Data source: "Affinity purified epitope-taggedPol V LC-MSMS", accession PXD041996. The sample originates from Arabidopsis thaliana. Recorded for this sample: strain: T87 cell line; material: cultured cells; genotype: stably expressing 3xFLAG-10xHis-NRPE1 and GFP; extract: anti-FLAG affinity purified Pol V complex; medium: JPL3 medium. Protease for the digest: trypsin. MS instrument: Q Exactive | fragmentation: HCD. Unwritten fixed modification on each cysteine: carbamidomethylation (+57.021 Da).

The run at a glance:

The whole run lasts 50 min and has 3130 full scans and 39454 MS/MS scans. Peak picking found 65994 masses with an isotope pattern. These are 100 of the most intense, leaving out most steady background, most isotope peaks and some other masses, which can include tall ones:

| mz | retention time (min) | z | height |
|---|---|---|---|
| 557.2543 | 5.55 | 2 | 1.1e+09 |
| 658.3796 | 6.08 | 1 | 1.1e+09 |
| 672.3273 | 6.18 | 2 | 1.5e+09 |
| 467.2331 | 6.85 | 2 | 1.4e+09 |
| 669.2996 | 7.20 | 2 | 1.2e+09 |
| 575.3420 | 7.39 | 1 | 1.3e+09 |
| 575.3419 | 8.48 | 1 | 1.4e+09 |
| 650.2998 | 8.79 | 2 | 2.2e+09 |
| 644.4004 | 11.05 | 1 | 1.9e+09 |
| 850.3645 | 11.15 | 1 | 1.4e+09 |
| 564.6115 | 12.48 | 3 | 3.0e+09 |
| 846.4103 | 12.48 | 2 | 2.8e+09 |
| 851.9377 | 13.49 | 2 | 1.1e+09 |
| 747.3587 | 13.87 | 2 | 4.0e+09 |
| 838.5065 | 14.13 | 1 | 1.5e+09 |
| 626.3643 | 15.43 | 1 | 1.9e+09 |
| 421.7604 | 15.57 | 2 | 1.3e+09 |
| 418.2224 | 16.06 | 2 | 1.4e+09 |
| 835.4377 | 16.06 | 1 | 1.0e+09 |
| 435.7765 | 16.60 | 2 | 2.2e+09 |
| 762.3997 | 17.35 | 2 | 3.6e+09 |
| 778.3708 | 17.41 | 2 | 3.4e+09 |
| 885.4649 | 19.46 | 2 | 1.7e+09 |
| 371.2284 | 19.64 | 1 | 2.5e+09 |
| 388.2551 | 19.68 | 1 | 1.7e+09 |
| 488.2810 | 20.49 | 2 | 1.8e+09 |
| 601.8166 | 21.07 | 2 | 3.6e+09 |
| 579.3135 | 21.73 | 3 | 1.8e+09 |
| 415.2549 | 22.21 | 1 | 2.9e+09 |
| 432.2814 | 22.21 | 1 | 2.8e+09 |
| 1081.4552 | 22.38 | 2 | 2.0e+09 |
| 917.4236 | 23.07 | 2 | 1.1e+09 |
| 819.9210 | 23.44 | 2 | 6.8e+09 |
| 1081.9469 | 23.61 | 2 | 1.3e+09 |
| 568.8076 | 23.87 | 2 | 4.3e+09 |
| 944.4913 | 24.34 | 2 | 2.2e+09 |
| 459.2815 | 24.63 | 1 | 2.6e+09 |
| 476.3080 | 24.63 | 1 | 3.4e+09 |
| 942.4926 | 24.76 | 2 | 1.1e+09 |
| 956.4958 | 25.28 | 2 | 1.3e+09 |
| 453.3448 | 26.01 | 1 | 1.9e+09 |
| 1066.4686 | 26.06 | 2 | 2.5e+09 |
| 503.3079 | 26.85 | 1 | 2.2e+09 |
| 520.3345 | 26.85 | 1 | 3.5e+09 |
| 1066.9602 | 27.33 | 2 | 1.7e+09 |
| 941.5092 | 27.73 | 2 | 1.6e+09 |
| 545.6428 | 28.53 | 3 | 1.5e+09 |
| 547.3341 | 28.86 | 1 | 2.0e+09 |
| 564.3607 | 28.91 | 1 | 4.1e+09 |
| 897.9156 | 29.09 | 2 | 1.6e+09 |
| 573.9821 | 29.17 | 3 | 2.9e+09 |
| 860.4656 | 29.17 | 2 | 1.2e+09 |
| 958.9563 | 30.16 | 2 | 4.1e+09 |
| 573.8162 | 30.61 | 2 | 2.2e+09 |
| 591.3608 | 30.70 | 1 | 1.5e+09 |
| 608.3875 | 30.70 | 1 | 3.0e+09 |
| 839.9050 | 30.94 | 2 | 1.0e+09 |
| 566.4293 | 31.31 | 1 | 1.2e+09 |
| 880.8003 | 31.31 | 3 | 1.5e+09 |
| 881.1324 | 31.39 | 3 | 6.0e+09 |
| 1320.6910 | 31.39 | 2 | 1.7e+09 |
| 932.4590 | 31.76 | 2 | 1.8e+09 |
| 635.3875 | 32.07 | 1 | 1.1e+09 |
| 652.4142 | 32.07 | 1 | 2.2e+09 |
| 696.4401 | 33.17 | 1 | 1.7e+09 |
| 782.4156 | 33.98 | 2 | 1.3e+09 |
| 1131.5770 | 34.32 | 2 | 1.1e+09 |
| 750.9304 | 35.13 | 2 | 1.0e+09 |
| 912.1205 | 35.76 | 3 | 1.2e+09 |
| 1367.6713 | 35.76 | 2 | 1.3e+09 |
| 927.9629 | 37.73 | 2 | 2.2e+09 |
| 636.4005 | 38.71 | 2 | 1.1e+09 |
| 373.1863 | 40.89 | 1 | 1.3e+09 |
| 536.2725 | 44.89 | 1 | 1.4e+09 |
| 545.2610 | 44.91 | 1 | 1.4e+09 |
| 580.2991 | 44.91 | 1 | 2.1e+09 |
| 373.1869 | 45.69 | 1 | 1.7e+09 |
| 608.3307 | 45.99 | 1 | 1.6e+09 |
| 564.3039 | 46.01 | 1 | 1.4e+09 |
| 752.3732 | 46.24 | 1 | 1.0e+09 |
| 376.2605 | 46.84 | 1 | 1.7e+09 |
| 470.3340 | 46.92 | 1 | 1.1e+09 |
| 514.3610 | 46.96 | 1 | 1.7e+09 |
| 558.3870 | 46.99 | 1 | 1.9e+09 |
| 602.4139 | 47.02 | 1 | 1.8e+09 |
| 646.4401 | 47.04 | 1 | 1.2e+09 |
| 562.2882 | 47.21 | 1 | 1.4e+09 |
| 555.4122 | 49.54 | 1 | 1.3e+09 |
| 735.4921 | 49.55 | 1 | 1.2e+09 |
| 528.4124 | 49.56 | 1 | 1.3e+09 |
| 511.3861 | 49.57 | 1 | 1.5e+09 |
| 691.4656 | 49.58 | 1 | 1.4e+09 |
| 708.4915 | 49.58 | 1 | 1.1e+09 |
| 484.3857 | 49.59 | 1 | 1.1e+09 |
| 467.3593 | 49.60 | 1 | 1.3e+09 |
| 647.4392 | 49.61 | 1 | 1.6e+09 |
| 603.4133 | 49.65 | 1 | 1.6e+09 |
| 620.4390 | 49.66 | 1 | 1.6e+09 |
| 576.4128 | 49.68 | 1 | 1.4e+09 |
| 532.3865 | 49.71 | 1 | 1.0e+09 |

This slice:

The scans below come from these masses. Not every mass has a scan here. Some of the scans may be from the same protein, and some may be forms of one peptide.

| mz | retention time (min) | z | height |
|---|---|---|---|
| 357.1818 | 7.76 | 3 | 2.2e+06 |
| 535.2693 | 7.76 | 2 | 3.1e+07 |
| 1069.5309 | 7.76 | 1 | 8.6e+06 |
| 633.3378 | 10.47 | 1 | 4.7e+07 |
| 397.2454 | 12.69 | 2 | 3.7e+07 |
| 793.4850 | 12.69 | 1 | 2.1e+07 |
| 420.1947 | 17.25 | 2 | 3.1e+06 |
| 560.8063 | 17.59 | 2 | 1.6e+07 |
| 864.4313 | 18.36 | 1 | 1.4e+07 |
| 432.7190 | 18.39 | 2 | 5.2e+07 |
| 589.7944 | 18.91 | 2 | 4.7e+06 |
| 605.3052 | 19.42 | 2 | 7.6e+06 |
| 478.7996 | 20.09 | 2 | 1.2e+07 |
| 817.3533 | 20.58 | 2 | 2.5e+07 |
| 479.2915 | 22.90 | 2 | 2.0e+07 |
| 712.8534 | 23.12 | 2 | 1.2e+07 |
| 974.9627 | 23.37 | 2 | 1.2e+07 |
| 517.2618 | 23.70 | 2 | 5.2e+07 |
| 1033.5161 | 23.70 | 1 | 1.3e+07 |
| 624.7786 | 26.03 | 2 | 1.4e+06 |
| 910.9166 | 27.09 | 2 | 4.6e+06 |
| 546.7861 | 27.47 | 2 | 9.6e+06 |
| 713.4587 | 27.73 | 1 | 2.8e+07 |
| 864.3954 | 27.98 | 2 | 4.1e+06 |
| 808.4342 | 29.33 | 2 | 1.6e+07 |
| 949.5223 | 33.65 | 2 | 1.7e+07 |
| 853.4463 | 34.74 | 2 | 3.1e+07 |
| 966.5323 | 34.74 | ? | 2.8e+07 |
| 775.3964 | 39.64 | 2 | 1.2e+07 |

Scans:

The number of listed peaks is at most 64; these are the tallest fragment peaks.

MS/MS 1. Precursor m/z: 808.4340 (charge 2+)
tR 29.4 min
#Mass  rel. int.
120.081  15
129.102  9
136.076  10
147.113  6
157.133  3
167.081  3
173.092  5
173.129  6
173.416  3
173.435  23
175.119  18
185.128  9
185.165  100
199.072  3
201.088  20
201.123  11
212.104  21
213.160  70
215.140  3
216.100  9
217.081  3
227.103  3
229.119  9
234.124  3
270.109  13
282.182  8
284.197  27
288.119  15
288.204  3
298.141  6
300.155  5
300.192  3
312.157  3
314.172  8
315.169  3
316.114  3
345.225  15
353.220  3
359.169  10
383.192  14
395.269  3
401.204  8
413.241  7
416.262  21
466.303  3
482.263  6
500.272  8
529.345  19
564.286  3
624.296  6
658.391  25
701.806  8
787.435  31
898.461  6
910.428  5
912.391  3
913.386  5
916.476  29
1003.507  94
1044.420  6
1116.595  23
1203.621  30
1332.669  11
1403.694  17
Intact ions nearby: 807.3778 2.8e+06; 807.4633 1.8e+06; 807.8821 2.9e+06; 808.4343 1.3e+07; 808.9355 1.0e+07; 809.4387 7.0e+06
Candidate: VIAESLSEEEIAGLR
ID confidence: almost certain, 99%
Other possibilities: n/a
Ions assigned: 175.119 (y1), 288.204 (y2), 345.225 (y3), 416.262 (y4), 529.345 (y5), 658.391 (y6), 787.435 (y7), 916.476 (y8), 1003.507 (y9), 1116.595 (y10), 1203.621 (y11), 1332.669 (y12), 1403.694 (y13), 213.160 (b2), 284.197 (b3), 413.241 (b4), 500.272 (b5), 898.461 (y8-18), 482.263 (b5-18), 185.165 (a2), 157.133 (int. IA-28), 173.092 (int. AE-28), 173.129 (int. SL-28), 185.128 (int. IA), 199.072 (int. ES-18), 201.088 (int. AE), 201.123 (int. SL), 217.081 (int. ES), 270.109 (int. AES-18), 288.119 (int. AES), 314.172 (int. IAE), 401.204 (int. IAES)

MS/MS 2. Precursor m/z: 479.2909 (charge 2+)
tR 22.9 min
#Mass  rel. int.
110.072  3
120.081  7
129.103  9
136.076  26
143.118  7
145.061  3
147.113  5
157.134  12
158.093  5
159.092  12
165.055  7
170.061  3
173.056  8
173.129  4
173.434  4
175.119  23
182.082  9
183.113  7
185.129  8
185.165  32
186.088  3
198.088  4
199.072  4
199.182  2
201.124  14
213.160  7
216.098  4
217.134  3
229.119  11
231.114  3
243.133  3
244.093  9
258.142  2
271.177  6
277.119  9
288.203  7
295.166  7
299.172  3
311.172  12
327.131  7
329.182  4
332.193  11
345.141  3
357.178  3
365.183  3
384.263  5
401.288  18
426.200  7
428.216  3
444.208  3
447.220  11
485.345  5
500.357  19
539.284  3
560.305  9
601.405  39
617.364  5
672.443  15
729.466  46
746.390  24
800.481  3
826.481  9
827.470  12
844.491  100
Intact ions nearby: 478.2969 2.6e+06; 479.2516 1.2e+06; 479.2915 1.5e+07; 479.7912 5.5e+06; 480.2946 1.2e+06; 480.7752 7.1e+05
Candidate: LN[Deamidated]GATVLLR
ID confidence: almost certain, 99%
Other possibilities: n/a
Ions assigned: 175.119 (y1), 288.203 (y2), 401.288 (y3), 500.357 (y4), 601.405 (y5), 672.443 (y6), 729.466 (y7), 844.491 (y8), 229.119 (b2), 357.178 (b4), 158.093 (y1-17), 271.177 (y2-17), 384.263 (y3-17), 826.481 (y8-18), 827.470 (y8-17), 539.284 (b6-18), 201.124 (a2), 329.182 (a4), 145.061 (int. N[Deamidated]G-28), 173.056 (int. N[Deamidated]G), 185.165 (int. VL-28), 213.160 (int. VL), 244.093 (int. N[Deamidated]GA), 345.141 (int. N[Deamidated]GAT)

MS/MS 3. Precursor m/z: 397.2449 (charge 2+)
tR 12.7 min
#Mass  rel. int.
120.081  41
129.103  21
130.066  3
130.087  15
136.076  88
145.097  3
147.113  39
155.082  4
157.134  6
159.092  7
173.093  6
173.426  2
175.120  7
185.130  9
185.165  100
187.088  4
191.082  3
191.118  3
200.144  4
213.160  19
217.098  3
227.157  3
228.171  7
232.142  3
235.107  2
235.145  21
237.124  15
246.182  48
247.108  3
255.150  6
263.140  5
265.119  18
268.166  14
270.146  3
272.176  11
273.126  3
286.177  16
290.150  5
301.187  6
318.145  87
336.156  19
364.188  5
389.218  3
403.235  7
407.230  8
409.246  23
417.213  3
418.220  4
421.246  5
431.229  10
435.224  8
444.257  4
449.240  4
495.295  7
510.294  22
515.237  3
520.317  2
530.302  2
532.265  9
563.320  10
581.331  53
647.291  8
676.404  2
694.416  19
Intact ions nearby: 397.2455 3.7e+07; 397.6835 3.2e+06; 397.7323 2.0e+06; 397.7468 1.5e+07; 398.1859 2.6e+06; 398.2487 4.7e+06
Candidate: VLATYVK
ID confidence: almost certain, 99%
Other possibilities: n/a
Ions assigned: 147.113 (y1), 246.182 (y2), 409.246 (y3), 510.294 (y4), 581.331 (y5), 694.416 (y6), 213.160 (b2), 129.103 (y1-18), 130.087 (y1-17), 228.171 (y2-18), 563.320 (y5-18), 676.404 (y6-18), 530.302 (b5-18), 185.165 (a2), 145.097 (int. AT-28), 155.082 (int. AT-18), 157.134 (int. LA-28), 173.093 (int. AT), 185.130 (int. LA), 235.145 (int. YV-28), 237.124 (int. TY-28), 247.108 (int. TY-18), 263.140 (int. YV), 265.119 (int. TY), 268.166 (int. LAT-18), 286.177 (int. LAT), 318.145 (int. ATY-18), 336.156 (int. ATY), 364.188 (int. TYV), 435.224 (int. ATYV), 449.240 (int. LATY), 136.076 (immonium Y)

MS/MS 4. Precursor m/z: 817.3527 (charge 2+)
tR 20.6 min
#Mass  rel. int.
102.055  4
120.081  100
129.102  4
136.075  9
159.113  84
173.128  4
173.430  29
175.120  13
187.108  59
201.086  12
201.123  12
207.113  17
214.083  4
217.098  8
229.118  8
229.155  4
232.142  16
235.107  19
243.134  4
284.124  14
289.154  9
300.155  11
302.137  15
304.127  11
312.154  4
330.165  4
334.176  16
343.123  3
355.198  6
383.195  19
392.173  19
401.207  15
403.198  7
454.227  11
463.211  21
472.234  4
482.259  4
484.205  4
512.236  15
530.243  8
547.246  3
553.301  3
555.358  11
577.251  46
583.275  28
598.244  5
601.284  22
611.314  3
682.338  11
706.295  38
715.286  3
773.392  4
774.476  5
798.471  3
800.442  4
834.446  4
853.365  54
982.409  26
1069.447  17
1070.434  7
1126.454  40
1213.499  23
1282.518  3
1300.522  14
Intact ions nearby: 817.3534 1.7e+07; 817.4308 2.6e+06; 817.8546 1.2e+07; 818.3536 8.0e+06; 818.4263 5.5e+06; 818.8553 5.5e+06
Candidate: SVFSSGSEFENACGR
ID confidence: almost certain, 99%
Other possibilities: n/a
Ions assigned: 175.120 (y1), 232.142 (y2), 392.173 (y3), 463.211 (y4), 577.251 (y5), 706.295 (y6), 853.365 (y7), 982.409 (y8), 1069.447 (y9), 1126.454 (y10), 1213.499 (y11), 1300.522 (y12), 187.108 (b2), 334.176 (b3), 598.244 (y11-18^2+), 1282.518 (y12-18), 715.286 (y13-18^2+), 403.198 (b4-18), 547.246 (b6-18), 159.113 (a2), 207.113 (int. FS-28), 217.098 (int. FS-18), 235.107 (int. FS), 102.055 (immonium E), 120.081 (immonium F)

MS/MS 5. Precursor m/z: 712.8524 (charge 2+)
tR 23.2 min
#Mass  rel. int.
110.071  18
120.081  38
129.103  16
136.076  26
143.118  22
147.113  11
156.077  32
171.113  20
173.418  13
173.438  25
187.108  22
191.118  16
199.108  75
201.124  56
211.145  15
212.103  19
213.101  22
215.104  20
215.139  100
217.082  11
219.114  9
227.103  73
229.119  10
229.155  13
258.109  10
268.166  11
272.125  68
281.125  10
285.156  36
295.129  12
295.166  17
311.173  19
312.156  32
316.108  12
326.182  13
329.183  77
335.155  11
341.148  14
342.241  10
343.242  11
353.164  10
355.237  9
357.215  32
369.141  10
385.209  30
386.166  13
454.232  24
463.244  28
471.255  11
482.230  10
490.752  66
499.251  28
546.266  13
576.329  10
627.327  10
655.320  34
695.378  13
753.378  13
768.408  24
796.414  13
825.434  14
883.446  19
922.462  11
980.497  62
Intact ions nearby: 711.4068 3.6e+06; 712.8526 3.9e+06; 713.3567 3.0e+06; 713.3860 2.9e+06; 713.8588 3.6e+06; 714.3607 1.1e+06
Candidate: FAPEPSGYLHIGH
ID confidence: almost certain, 99%
Other possibilities: n/a
Ions assigned: 156.077 (y1), 213.101 (y2), 326.182 (y3), 463.244 (y4), 576.329 (y5), 796.414 (y7), 883.446 (y8), 980.497 (y9), 490.752 (y9^2+), 219.114 (b2), 546.266 (y10-18^2+), 191.118 (a2), 655.320 (int. PSGYLH), 110.071 (immonium H), 120.081 (immonium F), 136.076 (immonium Y)

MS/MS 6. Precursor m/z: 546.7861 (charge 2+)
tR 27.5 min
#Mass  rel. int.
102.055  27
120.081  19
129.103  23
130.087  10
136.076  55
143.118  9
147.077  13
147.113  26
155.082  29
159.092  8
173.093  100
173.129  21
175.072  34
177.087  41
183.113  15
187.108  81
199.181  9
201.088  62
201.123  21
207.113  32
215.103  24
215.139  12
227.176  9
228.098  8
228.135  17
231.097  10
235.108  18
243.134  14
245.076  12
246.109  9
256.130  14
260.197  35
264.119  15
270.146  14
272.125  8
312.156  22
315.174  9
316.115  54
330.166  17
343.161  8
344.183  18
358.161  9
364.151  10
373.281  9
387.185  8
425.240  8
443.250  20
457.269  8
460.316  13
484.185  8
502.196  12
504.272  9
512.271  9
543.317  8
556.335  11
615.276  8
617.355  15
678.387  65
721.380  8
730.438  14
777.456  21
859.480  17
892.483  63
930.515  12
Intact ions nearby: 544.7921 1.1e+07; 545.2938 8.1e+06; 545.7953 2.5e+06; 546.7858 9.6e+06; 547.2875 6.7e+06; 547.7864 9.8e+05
Candidate: AEDVMSSLLK
ID confidence: almost certain, 99%
Other possibilities: n/a
Ions assigned: 147.113 (y1), 260.197 (y2), 373.281 (y3), 460.316 (y4), 678.387 (y6), 777.456 (y7), 892.483 (y8), 201.088 (b2), 316.115 (b3), 129.103 (y1-18), 130.087 (y1-17), 173.093 (a2), 102.055 (immonium E)

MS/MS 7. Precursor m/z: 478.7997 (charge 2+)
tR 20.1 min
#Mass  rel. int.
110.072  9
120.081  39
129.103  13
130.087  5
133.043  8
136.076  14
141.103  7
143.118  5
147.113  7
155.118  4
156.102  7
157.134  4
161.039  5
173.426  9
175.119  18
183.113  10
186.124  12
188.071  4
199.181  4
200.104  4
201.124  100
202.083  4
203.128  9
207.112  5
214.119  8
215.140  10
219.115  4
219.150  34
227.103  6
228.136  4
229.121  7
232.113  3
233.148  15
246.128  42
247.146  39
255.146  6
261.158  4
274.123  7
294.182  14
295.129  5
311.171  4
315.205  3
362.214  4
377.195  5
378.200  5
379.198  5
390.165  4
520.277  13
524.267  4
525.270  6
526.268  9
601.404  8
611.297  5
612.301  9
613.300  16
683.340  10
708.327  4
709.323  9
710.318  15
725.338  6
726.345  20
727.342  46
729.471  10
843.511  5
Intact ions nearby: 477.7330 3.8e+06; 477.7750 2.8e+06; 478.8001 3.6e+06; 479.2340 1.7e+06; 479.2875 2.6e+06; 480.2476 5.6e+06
Relative to scan 2, this peptide measures about 0.98 Da lighter. Recurring here: that scan's y1, y5 and y7. Shifted by that mass: that scan's b2 to 228.136, y8 to 843.511.
Candidate: LNGATVLLR
ID confidence: highly likely, 90%
Other possibilities: n/a
Ions assigned: 175.119 (y1), 601.404 (y5), 729.471 (y7), 843.511 (y8), 228.136 (b2)

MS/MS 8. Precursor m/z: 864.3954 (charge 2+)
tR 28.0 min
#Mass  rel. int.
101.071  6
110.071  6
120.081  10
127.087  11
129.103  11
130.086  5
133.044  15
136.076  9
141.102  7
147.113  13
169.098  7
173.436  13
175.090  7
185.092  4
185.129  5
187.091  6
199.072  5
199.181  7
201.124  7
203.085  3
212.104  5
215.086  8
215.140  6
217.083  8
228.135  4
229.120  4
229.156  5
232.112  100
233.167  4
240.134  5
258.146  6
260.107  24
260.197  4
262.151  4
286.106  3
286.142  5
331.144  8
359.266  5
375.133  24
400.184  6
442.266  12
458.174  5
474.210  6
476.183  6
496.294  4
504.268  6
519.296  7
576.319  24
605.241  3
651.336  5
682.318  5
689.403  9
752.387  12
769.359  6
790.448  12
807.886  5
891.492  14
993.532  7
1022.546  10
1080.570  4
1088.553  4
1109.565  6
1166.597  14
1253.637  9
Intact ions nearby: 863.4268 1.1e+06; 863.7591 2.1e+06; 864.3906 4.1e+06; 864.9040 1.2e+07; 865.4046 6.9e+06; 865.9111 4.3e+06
Candidate: AMDTDNSGAITFDELK
ID confidence: highly likely, 90%
Other possibilities: n/a
Ions assigned: 147.113 (y1), 260.197 (y2), 504.268 (y4), 651.336 (y5), 752.387 (y6), 993.532 (y9), 1080.570 (y10), 203.085 (b2), 129.103 (y1-18), 130.086 (y1-17), 175.090 (a2), 120.081 (immonium F)

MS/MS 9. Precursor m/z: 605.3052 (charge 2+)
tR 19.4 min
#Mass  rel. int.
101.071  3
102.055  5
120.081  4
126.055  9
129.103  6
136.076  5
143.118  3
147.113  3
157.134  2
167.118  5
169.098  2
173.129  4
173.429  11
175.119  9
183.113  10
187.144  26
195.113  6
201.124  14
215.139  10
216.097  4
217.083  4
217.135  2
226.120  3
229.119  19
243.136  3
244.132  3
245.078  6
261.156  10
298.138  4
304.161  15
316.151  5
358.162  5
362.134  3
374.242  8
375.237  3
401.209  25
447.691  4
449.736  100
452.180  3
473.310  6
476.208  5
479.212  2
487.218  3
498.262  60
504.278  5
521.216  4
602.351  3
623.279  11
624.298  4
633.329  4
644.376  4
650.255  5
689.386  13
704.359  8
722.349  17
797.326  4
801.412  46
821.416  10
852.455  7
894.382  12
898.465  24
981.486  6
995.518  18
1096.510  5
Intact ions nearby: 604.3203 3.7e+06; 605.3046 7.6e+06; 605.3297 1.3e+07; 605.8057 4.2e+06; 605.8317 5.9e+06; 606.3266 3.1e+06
Candidate: LDEYSEVLNK
ID confidence: almost certain, 99%
Other possibilities: n/a
Ions assigned: 147.113 (y1), 261.156 (y2), 374.242 (y3), 473.310 (y4), 602.351 (y5), 689.386 (y6), 852.455 (y7), 981.486 (y8), 1096.510 (y9), 229.119 (b2), 358.162 (b3), 521.216 (b4), 129.103 (y1-18), 244.132 (y2-17), 201.124 (a2), 102.055 (immonium E), 136.076 (immonium Y)

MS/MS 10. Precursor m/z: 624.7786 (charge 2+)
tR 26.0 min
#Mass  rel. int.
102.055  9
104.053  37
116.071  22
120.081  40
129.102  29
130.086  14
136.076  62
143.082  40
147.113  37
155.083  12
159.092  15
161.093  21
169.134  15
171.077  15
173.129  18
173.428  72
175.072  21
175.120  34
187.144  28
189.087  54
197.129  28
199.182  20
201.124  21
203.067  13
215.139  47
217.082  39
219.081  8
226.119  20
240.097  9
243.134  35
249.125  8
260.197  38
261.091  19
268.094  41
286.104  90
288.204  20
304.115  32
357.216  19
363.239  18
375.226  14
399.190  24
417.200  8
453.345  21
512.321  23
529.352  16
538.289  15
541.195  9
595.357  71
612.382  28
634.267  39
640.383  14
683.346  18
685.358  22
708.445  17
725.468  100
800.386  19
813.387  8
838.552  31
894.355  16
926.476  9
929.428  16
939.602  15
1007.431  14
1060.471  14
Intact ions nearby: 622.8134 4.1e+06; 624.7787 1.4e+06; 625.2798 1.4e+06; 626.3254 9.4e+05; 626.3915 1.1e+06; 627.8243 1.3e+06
Candidate: STMEDFYDIK
ID confidence: almost certain, 99%
Other possibilities: n/a
Ions assigned: 147.113 (y1), 260.197 (y2), 375.226 (y3), 538.289 (y4), 685.358 (y5), 800.386 (y6), 929.428 (y7), 1060.471 (y8), 189.087 (b2), 129.102 (y1-18), 130.086 (y1-17), 357.216 (y3-18), 171.077 (b2-18), 161.093 (a2), 541.195 (int. DFYD), 102.055 (immonium E), 104.053 (immonium M), 120.081 (immonium F), 136.076 (immonium Y)

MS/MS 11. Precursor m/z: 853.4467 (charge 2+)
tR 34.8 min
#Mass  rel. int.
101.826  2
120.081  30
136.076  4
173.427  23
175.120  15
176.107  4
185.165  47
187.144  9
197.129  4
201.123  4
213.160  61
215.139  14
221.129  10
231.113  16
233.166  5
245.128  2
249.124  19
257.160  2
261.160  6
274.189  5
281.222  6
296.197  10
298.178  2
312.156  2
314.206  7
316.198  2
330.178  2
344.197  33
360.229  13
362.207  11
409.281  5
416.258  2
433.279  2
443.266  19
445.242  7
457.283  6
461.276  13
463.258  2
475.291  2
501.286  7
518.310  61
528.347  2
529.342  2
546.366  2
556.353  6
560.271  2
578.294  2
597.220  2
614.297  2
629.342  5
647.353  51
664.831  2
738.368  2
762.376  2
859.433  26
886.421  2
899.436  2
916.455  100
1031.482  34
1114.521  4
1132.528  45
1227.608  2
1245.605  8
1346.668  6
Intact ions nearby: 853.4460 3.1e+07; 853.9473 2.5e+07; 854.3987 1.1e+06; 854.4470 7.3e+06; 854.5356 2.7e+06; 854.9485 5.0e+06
Candidate: VLFTLTDGPDEPFVR
ID confidence: almost certain, 99%
Other possibilities: n/a
Ions assigned: 175.120 (y1), 274.189 (y2), 518.310 (y4), 647.353 (y5), 762.376 (y6), 859.433 (y7), 916.455 (y8), 1031.482 (y9), 1132.528 (y10), 1245.605 (y11), 1346.668 (y12), 213.160 (b2), 360.229 (b3), 461.276 (b4), 257.160 (y2-17), 501.286 (y4-17), 629.342 (y5-18), 899.436 (y8-17), 1114.521 (y10-18), 1227.608 (y11-18), 664.831 (y12-18^2+), 738.368 (y13-18^2+), 443.266 (b4-18), 556.353 (b5-18), 185.165 (a2), 433.279 (a4), 187.144 (int. TL-28), 197.129 (int. TL-18), 215.139 (int. TL), 221.129 (int. FT-28), 231.113 (int. FT-18), 233.166 (int. LF-28), 245.128 (int. PF), 249.124 (int. FT), 261.160 (int. LF), 344.197 (int. PFV), 362.207 (int. LFT), 463.258 (int. FTLT), 475.291 (int. LFTL), 120.081 (immonium F)

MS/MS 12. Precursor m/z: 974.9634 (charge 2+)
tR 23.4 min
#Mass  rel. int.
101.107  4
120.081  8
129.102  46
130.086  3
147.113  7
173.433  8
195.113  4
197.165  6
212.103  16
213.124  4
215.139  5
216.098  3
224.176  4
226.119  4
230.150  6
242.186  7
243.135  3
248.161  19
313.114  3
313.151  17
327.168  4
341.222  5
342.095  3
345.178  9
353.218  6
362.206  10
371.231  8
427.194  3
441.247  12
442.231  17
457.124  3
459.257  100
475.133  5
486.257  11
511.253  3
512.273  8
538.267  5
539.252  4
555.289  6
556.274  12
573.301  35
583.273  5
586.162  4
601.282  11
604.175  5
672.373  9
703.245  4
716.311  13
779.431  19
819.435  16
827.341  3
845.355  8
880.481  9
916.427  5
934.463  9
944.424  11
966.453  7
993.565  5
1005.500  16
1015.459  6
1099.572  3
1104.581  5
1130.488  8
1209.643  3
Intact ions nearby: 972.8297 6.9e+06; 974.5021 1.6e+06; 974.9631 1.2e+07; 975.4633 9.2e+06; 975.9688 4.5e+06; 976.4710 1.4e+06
Candidate: KLEDDDEVADFVNPNTK
ID confidence: almost certain, 99%
Other possibilities: n/a
Ions assigned: 147.113 (y1), 248.161 (y2), 362.206 (y3), 459.257 (y4), 573.301 (y5), 672.373 (y6), 819.435 (y7), 934.463 (y8), 1005.500 (y9), 1104.581 (y10), 242.186 (b2), 371.231 (b3), 486.257 (b4), 601.282 (b5), 716.311 (b6), 845.355 (b7), 944.424 (b8), 1015.459 (b9), 1130.488 (b10), 129.102 (y1-18), 130.086 (y1-17), 230.150 (y2-18), 345.178 (y3-17), 441.247 (y4-18), 442.231 (y4-17), 555.289 (y5-18), 556.274 (y5-17), 224.176 (b2-18), 353.218 (b3-18), 583.273 (b5-18), 827.341 (b7-18), 101.107 (a1), 916.427 (a8), 966.453 (precursor-17^2+), 212.103 (int. NP), 215.139 (int. LE-28), 216.098 (int. NT), 243.135 (int. LE), 313.151 (int. PNT), 427.194 (int. NPNT), 475.133 (int. EDDD), 120.081 (immonium F)

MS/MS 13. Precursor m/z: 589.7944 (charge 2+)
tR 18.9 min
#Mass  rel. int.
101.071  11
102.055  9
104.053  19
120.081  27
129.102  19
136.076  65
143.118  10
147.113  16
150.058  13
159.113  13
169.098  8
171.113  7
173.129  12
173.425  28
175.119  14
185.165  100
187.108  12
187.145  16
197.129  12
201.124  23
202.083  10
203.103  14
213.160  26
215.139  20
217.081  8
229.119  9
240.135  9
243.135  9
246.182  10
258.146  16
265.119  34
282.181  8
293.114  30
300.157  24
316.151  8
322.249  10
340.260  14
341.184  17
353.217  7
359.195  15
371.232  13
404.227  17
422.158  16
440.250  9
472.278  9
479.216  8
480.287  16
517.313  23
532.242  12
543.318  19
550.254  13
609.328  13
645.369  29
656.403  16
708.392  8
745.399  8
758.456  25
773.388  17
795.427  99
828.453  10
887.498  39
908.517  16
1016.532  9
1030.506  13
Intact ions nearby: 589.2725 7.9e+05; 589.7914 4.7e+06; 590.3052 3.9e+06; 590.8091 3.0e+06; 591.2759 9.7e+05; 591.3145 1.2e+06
Candidate: KETLALGDSNM
ID confidence: highly likely, 90%
Other possibilities: n/a
Ions assigned: 150.058 (y1), 258.146 (b2), 359.195 (b3), 472.278 (b4), 543.318 (b5), 656.403 (b6), 828.453 (b8), 240.135 (b2-18), 341.184 (b3-18), 102.055 (immonium E), 104.053 (immonium M)

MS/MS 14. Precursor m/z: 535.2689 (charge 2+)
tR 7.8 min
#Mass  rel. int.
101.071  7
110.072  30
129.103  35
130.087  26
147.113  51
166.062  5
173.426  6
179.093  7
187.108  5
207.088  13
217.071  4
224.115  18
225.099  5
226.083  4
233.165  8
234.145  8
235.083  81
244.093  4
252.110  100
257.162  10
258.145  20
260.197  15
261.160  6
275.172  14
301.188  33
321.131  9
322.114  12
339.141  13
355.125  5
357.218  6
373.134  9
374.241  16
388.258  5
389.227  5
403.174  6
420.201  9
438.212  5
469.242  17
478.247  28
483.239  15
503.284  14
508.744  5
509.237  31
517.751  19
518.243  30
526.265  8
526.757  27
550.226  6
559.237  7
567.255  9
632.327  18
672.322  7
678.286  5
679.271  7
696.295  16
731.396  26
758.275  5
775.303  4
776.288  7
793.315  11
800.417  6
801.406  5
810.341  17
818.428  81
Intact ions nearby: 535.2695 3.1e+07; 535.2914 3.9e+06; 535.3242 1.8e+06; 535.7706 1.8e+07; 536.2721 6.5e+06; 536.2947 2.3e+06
Candidate: NHSVEENLK
ID confidence: almost certain, 99%
Other possibilities: n/a
Ions assigned: 147.113 (y1), 260.197 (y2), 374.241 (y3), 503.284 (y4), 632.327 (y5), 731.396 (y6), 818.428 (y7), 478.247 (y8^2+), 252.110 (b2), 339.141 (b3), 438.212 (b4), 567.255 (b5), 696.295 (b6), 810.341 (b7), 129.103 (y1-18), 130.087 (y1-17), 357.218 (y3-17), 800.417 (y7-18), 801.406 (y7-17), 469.242 (y8-18^2+), 235.083 (b2-17), 321.131 (b3-18), 322.114 (b3-17), 420.201 (b4-18), 550.226 (b5-17), 678.286 (b6-18), 679.271 (b6-17), 793.315 (b7-17), 224.115 (a2), 526.265 (precursor-18^2+), 526.757 (precursor-17^2+), 187.108 (int. SV), 207.088 (int. HS-18), 225.099 (int. HS), 226.083 (int. EN-18), 244.093 (int. EN), 355.125 (int. EEN-18), 373.134 (int. EEN), 110.072 (immonium H)

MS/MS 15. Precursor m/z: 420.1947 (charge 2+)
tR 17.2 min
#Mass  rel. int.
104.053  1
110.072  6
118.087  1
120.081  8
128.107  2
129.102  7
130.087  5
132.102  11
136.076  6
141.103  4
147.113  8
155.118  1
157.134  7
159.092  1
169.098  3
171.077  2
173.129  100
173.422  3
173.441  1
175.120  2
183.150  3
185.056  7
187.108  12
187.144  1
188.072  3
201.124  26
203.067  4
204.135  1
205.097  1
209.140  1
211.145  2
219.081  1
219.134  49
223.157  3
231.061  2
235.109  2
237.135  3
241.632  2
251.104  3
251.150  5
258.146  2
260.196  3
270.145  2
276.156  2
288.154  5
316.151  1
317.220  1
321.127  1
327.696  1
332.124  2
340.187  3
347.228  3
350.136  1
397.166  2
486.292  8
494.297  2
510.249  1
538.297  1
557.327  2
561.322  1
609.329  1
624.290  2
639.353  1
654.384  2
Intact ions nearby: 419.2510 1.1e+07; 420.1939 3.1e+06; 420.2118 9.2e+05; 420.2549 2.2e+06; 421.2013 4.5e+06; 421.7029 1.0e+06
Candidate: DDDFSLK
ID confidence: highly likely, 90%
Other possibilities: n/a
Ions assigned: 147.113 (y1), 260.196 (y2), 347.228 (y3), 494.297 (y4), 609.329 (y5), 231.061 (b2), 129.102 (y1-18), 130.087 (y1-17), 203.067 (a2), 120.081 (immonium F)

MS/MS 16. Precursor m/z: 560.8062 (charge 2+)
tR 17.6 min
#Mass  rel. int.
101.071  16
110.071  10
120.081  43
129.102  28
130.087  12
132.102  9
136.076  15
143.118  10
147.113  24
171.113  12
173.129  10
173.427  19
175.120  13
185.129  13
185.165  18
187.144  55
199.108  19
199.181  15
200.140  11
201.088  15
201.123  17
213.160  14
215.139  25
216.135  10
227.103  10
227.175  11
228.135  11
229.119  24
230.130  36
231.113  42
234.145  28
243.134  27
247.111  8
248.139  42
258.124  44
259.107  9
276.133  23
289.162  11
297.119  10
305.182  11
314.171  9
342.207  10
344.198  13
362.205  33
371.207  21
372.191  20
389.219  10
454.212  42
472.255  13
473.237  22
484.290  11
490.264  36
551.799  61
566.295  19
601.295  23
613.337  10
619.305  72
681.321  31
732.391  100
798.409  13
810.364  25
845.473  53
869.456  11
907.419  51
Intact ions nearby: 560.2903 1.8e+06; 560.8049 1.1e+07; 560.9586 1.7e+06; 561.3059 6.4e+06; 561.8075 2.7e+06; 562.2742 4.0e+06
Candidate: QFILEQGASK
ID confidence: almost certain, 99%
Other possibilities: n/a
Ions assigned: 147.113 (y1), 234.145 (y2), 305.182 (y3), 362.205 (y4), 490.264 (y5), 619.305 (y6), 732.391 (y7), 845.473 (y8), 276.133 (b2), 389.219 (b3), 129.102 (y1-18), 130.087 (y1-17), 216.135 (y2-18), 344.198 (y4-18), 472.255 (y5-18), 473.237 (y5-17), 601.295 (y6-18), 258.124 (b2-18), 259.107 (b2-17), 371.207 (b3-18), 372.191 (b3-17), 484.290 (b4-18), 613.337 (b5-18), 798.409 (b7-18), 869.456 (b8-18), 101.071 (a1), 248.139 (a2), 551.799 (precursor-18^2+), 199.181 (int. IL-28), 215.139 (int. LE-28), 227.175 (int. IL), 243.134 (int. LE), 120.081 (immonium F)

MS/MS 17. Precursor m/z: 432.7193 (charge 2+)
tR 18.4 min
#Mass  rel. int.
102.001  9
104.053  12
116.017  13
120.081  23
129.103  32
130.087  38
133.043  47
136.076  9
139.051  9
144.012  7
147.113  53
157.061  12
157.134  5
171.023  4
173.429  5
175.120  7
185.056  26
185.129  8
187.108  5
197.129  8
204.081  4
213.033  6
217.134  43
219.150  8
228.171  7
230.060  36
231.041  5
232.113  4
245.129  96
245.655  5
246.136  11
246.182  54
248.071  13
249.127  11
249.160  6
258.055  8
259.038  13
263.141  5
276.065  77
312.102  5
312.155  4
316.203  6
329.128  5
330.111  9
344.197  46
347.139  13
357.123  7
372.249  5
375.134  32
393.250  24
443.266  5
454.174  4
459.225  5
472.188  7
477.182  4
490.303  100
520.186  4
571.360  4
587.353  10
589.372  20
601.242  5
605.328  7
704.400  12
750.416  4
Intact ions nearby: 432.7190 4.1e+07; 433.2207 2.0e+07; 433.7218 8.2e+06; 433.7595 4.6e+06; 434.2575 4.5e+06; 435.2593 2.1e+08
Candidate: CDVPFVK
ID confidence: almost certain, 99%
Other possibilities: n/a
Ions assigned: 147.113 (y1), 246.182 (y2), 393.250 (y3), 490.303 (y4), 245.655 (y4^2+), 589.372 (y5), 704.400 (y6), 276.065 (b2), 375.134 (b3), 472.188 (b4), 129.103 (y1-18), 130.087 (y1-17), 228.171 (y2-18), 258.055 (b2-18), 357.123 (b3-18), 454.174 (b4-18), 601.242 (b5-18), 133.043 (a1), 248.071 (a2), 347.139 (a3), 197.129 (int. VP), 217.134 (int. PF-28), 245.129 (int. PF), 312.155 (int. DVP), 344.197 (int. VPF), 443.266 (int. VPFV), 459.225 (int. DVPF), 120.081 (immonium F)

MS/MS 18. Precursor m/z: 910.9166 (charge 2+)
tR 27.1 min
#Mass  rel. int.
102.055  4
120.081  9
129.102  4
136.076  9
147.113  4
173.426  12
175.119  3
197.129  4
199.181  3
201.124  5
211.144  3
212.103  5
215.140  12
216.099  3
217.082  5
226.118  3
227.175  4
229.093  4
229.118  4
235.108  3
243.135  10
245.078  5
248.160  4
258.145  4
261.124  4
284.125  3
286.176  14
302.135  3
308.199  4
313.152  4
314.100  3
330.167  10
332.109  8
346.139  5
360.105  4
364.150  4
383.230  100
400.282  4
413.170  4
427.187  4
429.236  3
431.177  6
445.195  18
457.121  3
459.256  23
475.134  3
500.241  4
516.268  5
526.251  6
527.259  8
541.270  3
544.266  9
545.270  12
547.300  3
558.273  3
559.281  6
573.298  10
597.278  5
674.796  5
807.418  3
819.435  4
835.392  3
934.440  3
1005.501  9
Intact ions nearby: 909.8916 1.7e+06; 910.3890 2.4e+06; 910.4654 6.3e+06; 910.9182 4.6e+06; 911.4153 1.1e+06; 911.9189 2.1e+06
Relative to scan 12, the neutral mass is about 128.09 Da lighter. Recurring here: scan 12's y1, y2, y4, y5, y7 and y9. Shifted by that mass: that scan's b3 to 243.135 (b2 here).
Candidate: LEDDDEVADFVNPNTK
ID confidence: highly likely, 90%
Other possibilities: n/a
Ions assigned: 147.113 (y1), 248.160 (y2), 459.256 (y4), 573.298 (y5), 819.435 (y7), 1005.501 (y9), 243.135 (b2), 129.102 (y1-18), 215.140 (a2), 330.167 (a3), 313.152 (int. PNT), 360.105 (int. EDD), 475.134 (int. EDDD), 102.055 (immonium E), 120.081 (immonium F)

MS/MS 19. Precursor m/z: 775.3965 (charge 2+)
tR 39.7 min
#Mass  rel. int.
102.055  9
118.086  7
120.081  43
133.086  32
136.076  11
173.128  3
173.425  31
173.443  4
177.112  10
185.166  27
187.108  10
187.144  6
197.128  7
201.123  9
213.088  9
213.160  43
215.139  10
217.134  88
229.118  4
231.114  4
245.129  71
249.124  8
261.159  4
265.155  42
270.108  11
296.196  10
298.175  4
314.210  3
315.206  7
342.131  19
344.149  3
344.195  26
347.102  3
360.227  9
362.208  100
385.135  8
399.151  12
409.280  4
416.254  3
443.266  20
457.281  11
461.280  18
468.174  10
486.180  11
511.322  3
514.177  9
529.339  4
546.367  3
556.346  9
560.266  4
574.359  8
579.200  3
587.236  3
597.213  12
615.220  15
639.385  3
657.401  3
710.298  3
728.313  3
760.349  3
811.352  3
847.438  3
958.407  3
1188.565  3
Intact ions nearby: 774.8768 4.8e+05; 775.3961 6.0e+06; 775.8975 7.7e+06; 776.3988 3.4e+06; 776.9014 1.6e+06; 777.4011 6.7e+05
Compared with scan 11, this peptide measures about 156.10 Da lighter. Shared peaks include that scan's b2, b3 and b4. Moved by the same mass: scan 11's y2 to 118.086 (y1 here), y4 to 362.208 (y3 here), y8 to 760.349 (y7 here).
Candidate: VLFTLTDGPDEPFV
ID confidence: almost certain, 99%
Other possibilities: n/a
Ions assigned: 118.086 (y1), 265.155 (y2), 362.208 (y3), 760.349 (y7), 213.160 (b2), 360.227 (b3), 461.280 (b4), 574.359 (b5), 1188.565 (b11), 344.195 (y3-18), 958.407 (y9-18), 443.266 (b4-18), 556.346 (b5-18), 657.401 (b6-18), 185.166 (a2), 546.367 (a5), 270.108 (int. DGP), 342.131 (int. PDE), 385.135 (int. DGPD), 399.151 (int. GPDE), 102.055 (immonium E), 120.081 (immonium F)

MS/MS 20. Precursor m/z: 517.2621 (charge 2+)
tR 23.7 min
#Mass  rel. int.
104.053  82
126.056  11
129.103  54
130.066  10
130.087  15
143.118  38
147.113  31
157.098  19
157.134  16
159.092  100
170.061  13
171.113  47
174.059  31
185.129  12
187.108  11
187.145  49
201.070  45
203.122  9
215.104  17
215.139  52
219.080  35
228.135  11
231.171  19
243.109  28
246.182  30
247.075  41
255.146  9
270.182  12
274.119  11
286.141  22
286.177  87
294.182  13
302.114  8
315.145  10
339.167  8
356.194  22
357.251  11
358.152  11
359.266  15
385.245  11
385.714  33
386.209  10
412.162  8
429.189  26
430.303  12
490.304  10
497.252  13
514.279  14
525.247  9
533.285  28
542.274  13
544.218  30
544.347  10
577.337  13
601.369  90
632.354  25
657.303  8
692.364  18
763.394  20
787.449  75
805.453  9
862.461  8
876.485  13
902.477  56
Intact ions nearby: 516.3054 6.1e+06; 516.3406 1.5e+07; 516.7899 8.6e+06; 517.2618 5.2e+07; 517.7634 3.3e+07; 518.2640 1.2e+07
Candidate: MDWGNAIVK
ID confidence: almost certain, 99%
Other possibilities: n/a
Ions assigned: 147.113 (y1), 246.182 (y2), 359.266 (y3), 430.303 (y4), 544.347 (y5), 601.369 (y6), 787.449 (y7), 902.477 (y8), 247.075 (b2), 129.103 (y1-18), 130.087 (y1-17), 385.714 (y7-17^2+), 219.080 (a2), 243.109 (int. GNA), 356.194 (int. GNAI), 358.152 (int. WGN), 429.189 (int. WGNA), 104.053 (immonium M), 159.092 (immonium W)

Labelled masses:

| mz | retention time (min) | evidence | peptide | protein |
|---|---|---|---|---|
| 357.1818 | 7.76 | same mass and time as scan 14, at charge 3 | NHSVEENLK | At5g26710 |
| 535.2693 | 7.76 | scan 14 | NHSVEENLK | At5g26710 |
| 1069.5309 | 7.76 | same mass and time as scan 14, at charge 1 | NHSVEENLK | At5g26710 |
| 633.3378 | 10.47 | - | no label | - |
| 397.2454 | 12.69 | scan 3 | VLATYVK | At5g26710 |
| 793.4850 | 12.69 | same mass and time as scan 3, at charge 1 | VLATYVK | At5g26710 |
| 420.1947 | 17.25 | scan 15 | DDDFSLK | CPK5 (or a close relative) |
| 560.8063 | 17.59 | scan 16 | QFILEQGASK | At5g26710 |
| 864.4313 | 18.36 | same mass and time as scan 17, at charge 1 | CDVPFVK | At5g26710 |
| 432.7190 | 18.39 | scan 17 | CDVPFVK | At5g26710 |
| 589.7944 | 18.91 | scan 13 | KETLALGDSNM | At5g26710 |
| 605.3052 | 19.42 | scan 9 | LDEYSEVLNK | At5g26710 |
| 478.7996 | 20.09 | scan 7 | LNGATVLLR | At5g26710 |
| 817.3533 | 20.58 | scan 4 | SVFSSGSEFENACGR | At5g26710 |
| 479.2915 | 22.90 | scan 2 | LN[Deamidated]GATVLLR | At5g26710 |
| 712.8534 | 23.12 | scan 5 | FAPEPSGYLHIGH | At5g26710 |
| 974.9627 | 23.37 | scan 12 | KLEDDDEVADFVNPNTK | At5g26710 |
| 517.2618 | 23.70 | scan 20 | MDWGNAIVK | At5g26710 |
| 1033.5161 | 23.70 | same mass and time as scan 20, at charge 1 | MDWGNAIVK | At5g26710 |
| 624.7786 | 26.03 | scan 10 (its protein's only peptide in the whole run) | STMEDFYDIK | At5g53140 (rests on one peptide) |
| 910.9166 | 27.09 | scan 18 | LEDDDEVADFVNPNTK | At5g26710 |
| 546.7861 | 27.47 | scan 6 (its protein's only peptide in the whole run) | AEDVMSSLLK | At2g28450 (rests on one peptide) |
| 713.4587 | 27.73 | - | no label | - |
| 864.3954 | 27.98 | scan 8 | AMDTDNSGAITFDELK | CPK5 (or a close relative) |
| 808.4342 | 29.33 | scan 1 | VIAESLSEEEIAGLR | CPK5 (or a close relative) |
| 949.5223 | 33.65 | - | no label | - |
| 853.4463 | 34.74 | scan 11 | VLFTLTDGPDEPFVR | At5g26710 |
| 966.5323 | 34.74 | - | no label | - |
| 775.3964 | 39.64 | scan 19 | VLFTLTDGPDEPFV | At5g26710 |

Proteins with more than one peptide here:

- Scans 1, 8 and 15: 3 peptides of Calcium-dependent protein kinase 5 (CPK5, Q38871). These scans cover residues 233-239, 390-404 and 409-424 of its 556 residues. Each could also come from a close relative.
- Scans 2, 3, 4, 5, 7, 9, 11, 12, 13, 14, 16, 17, 18, 19 and 20: 14 peptides of Glutamate--tRNA ligase, cytoplasmic (At5g26710, O82462). These scans cover residues 50-58, 89-103, 157-173, 218-230, 329-337, 489-498, 532-546, 587-595, 650-677 and 696-702 of its 719 residues.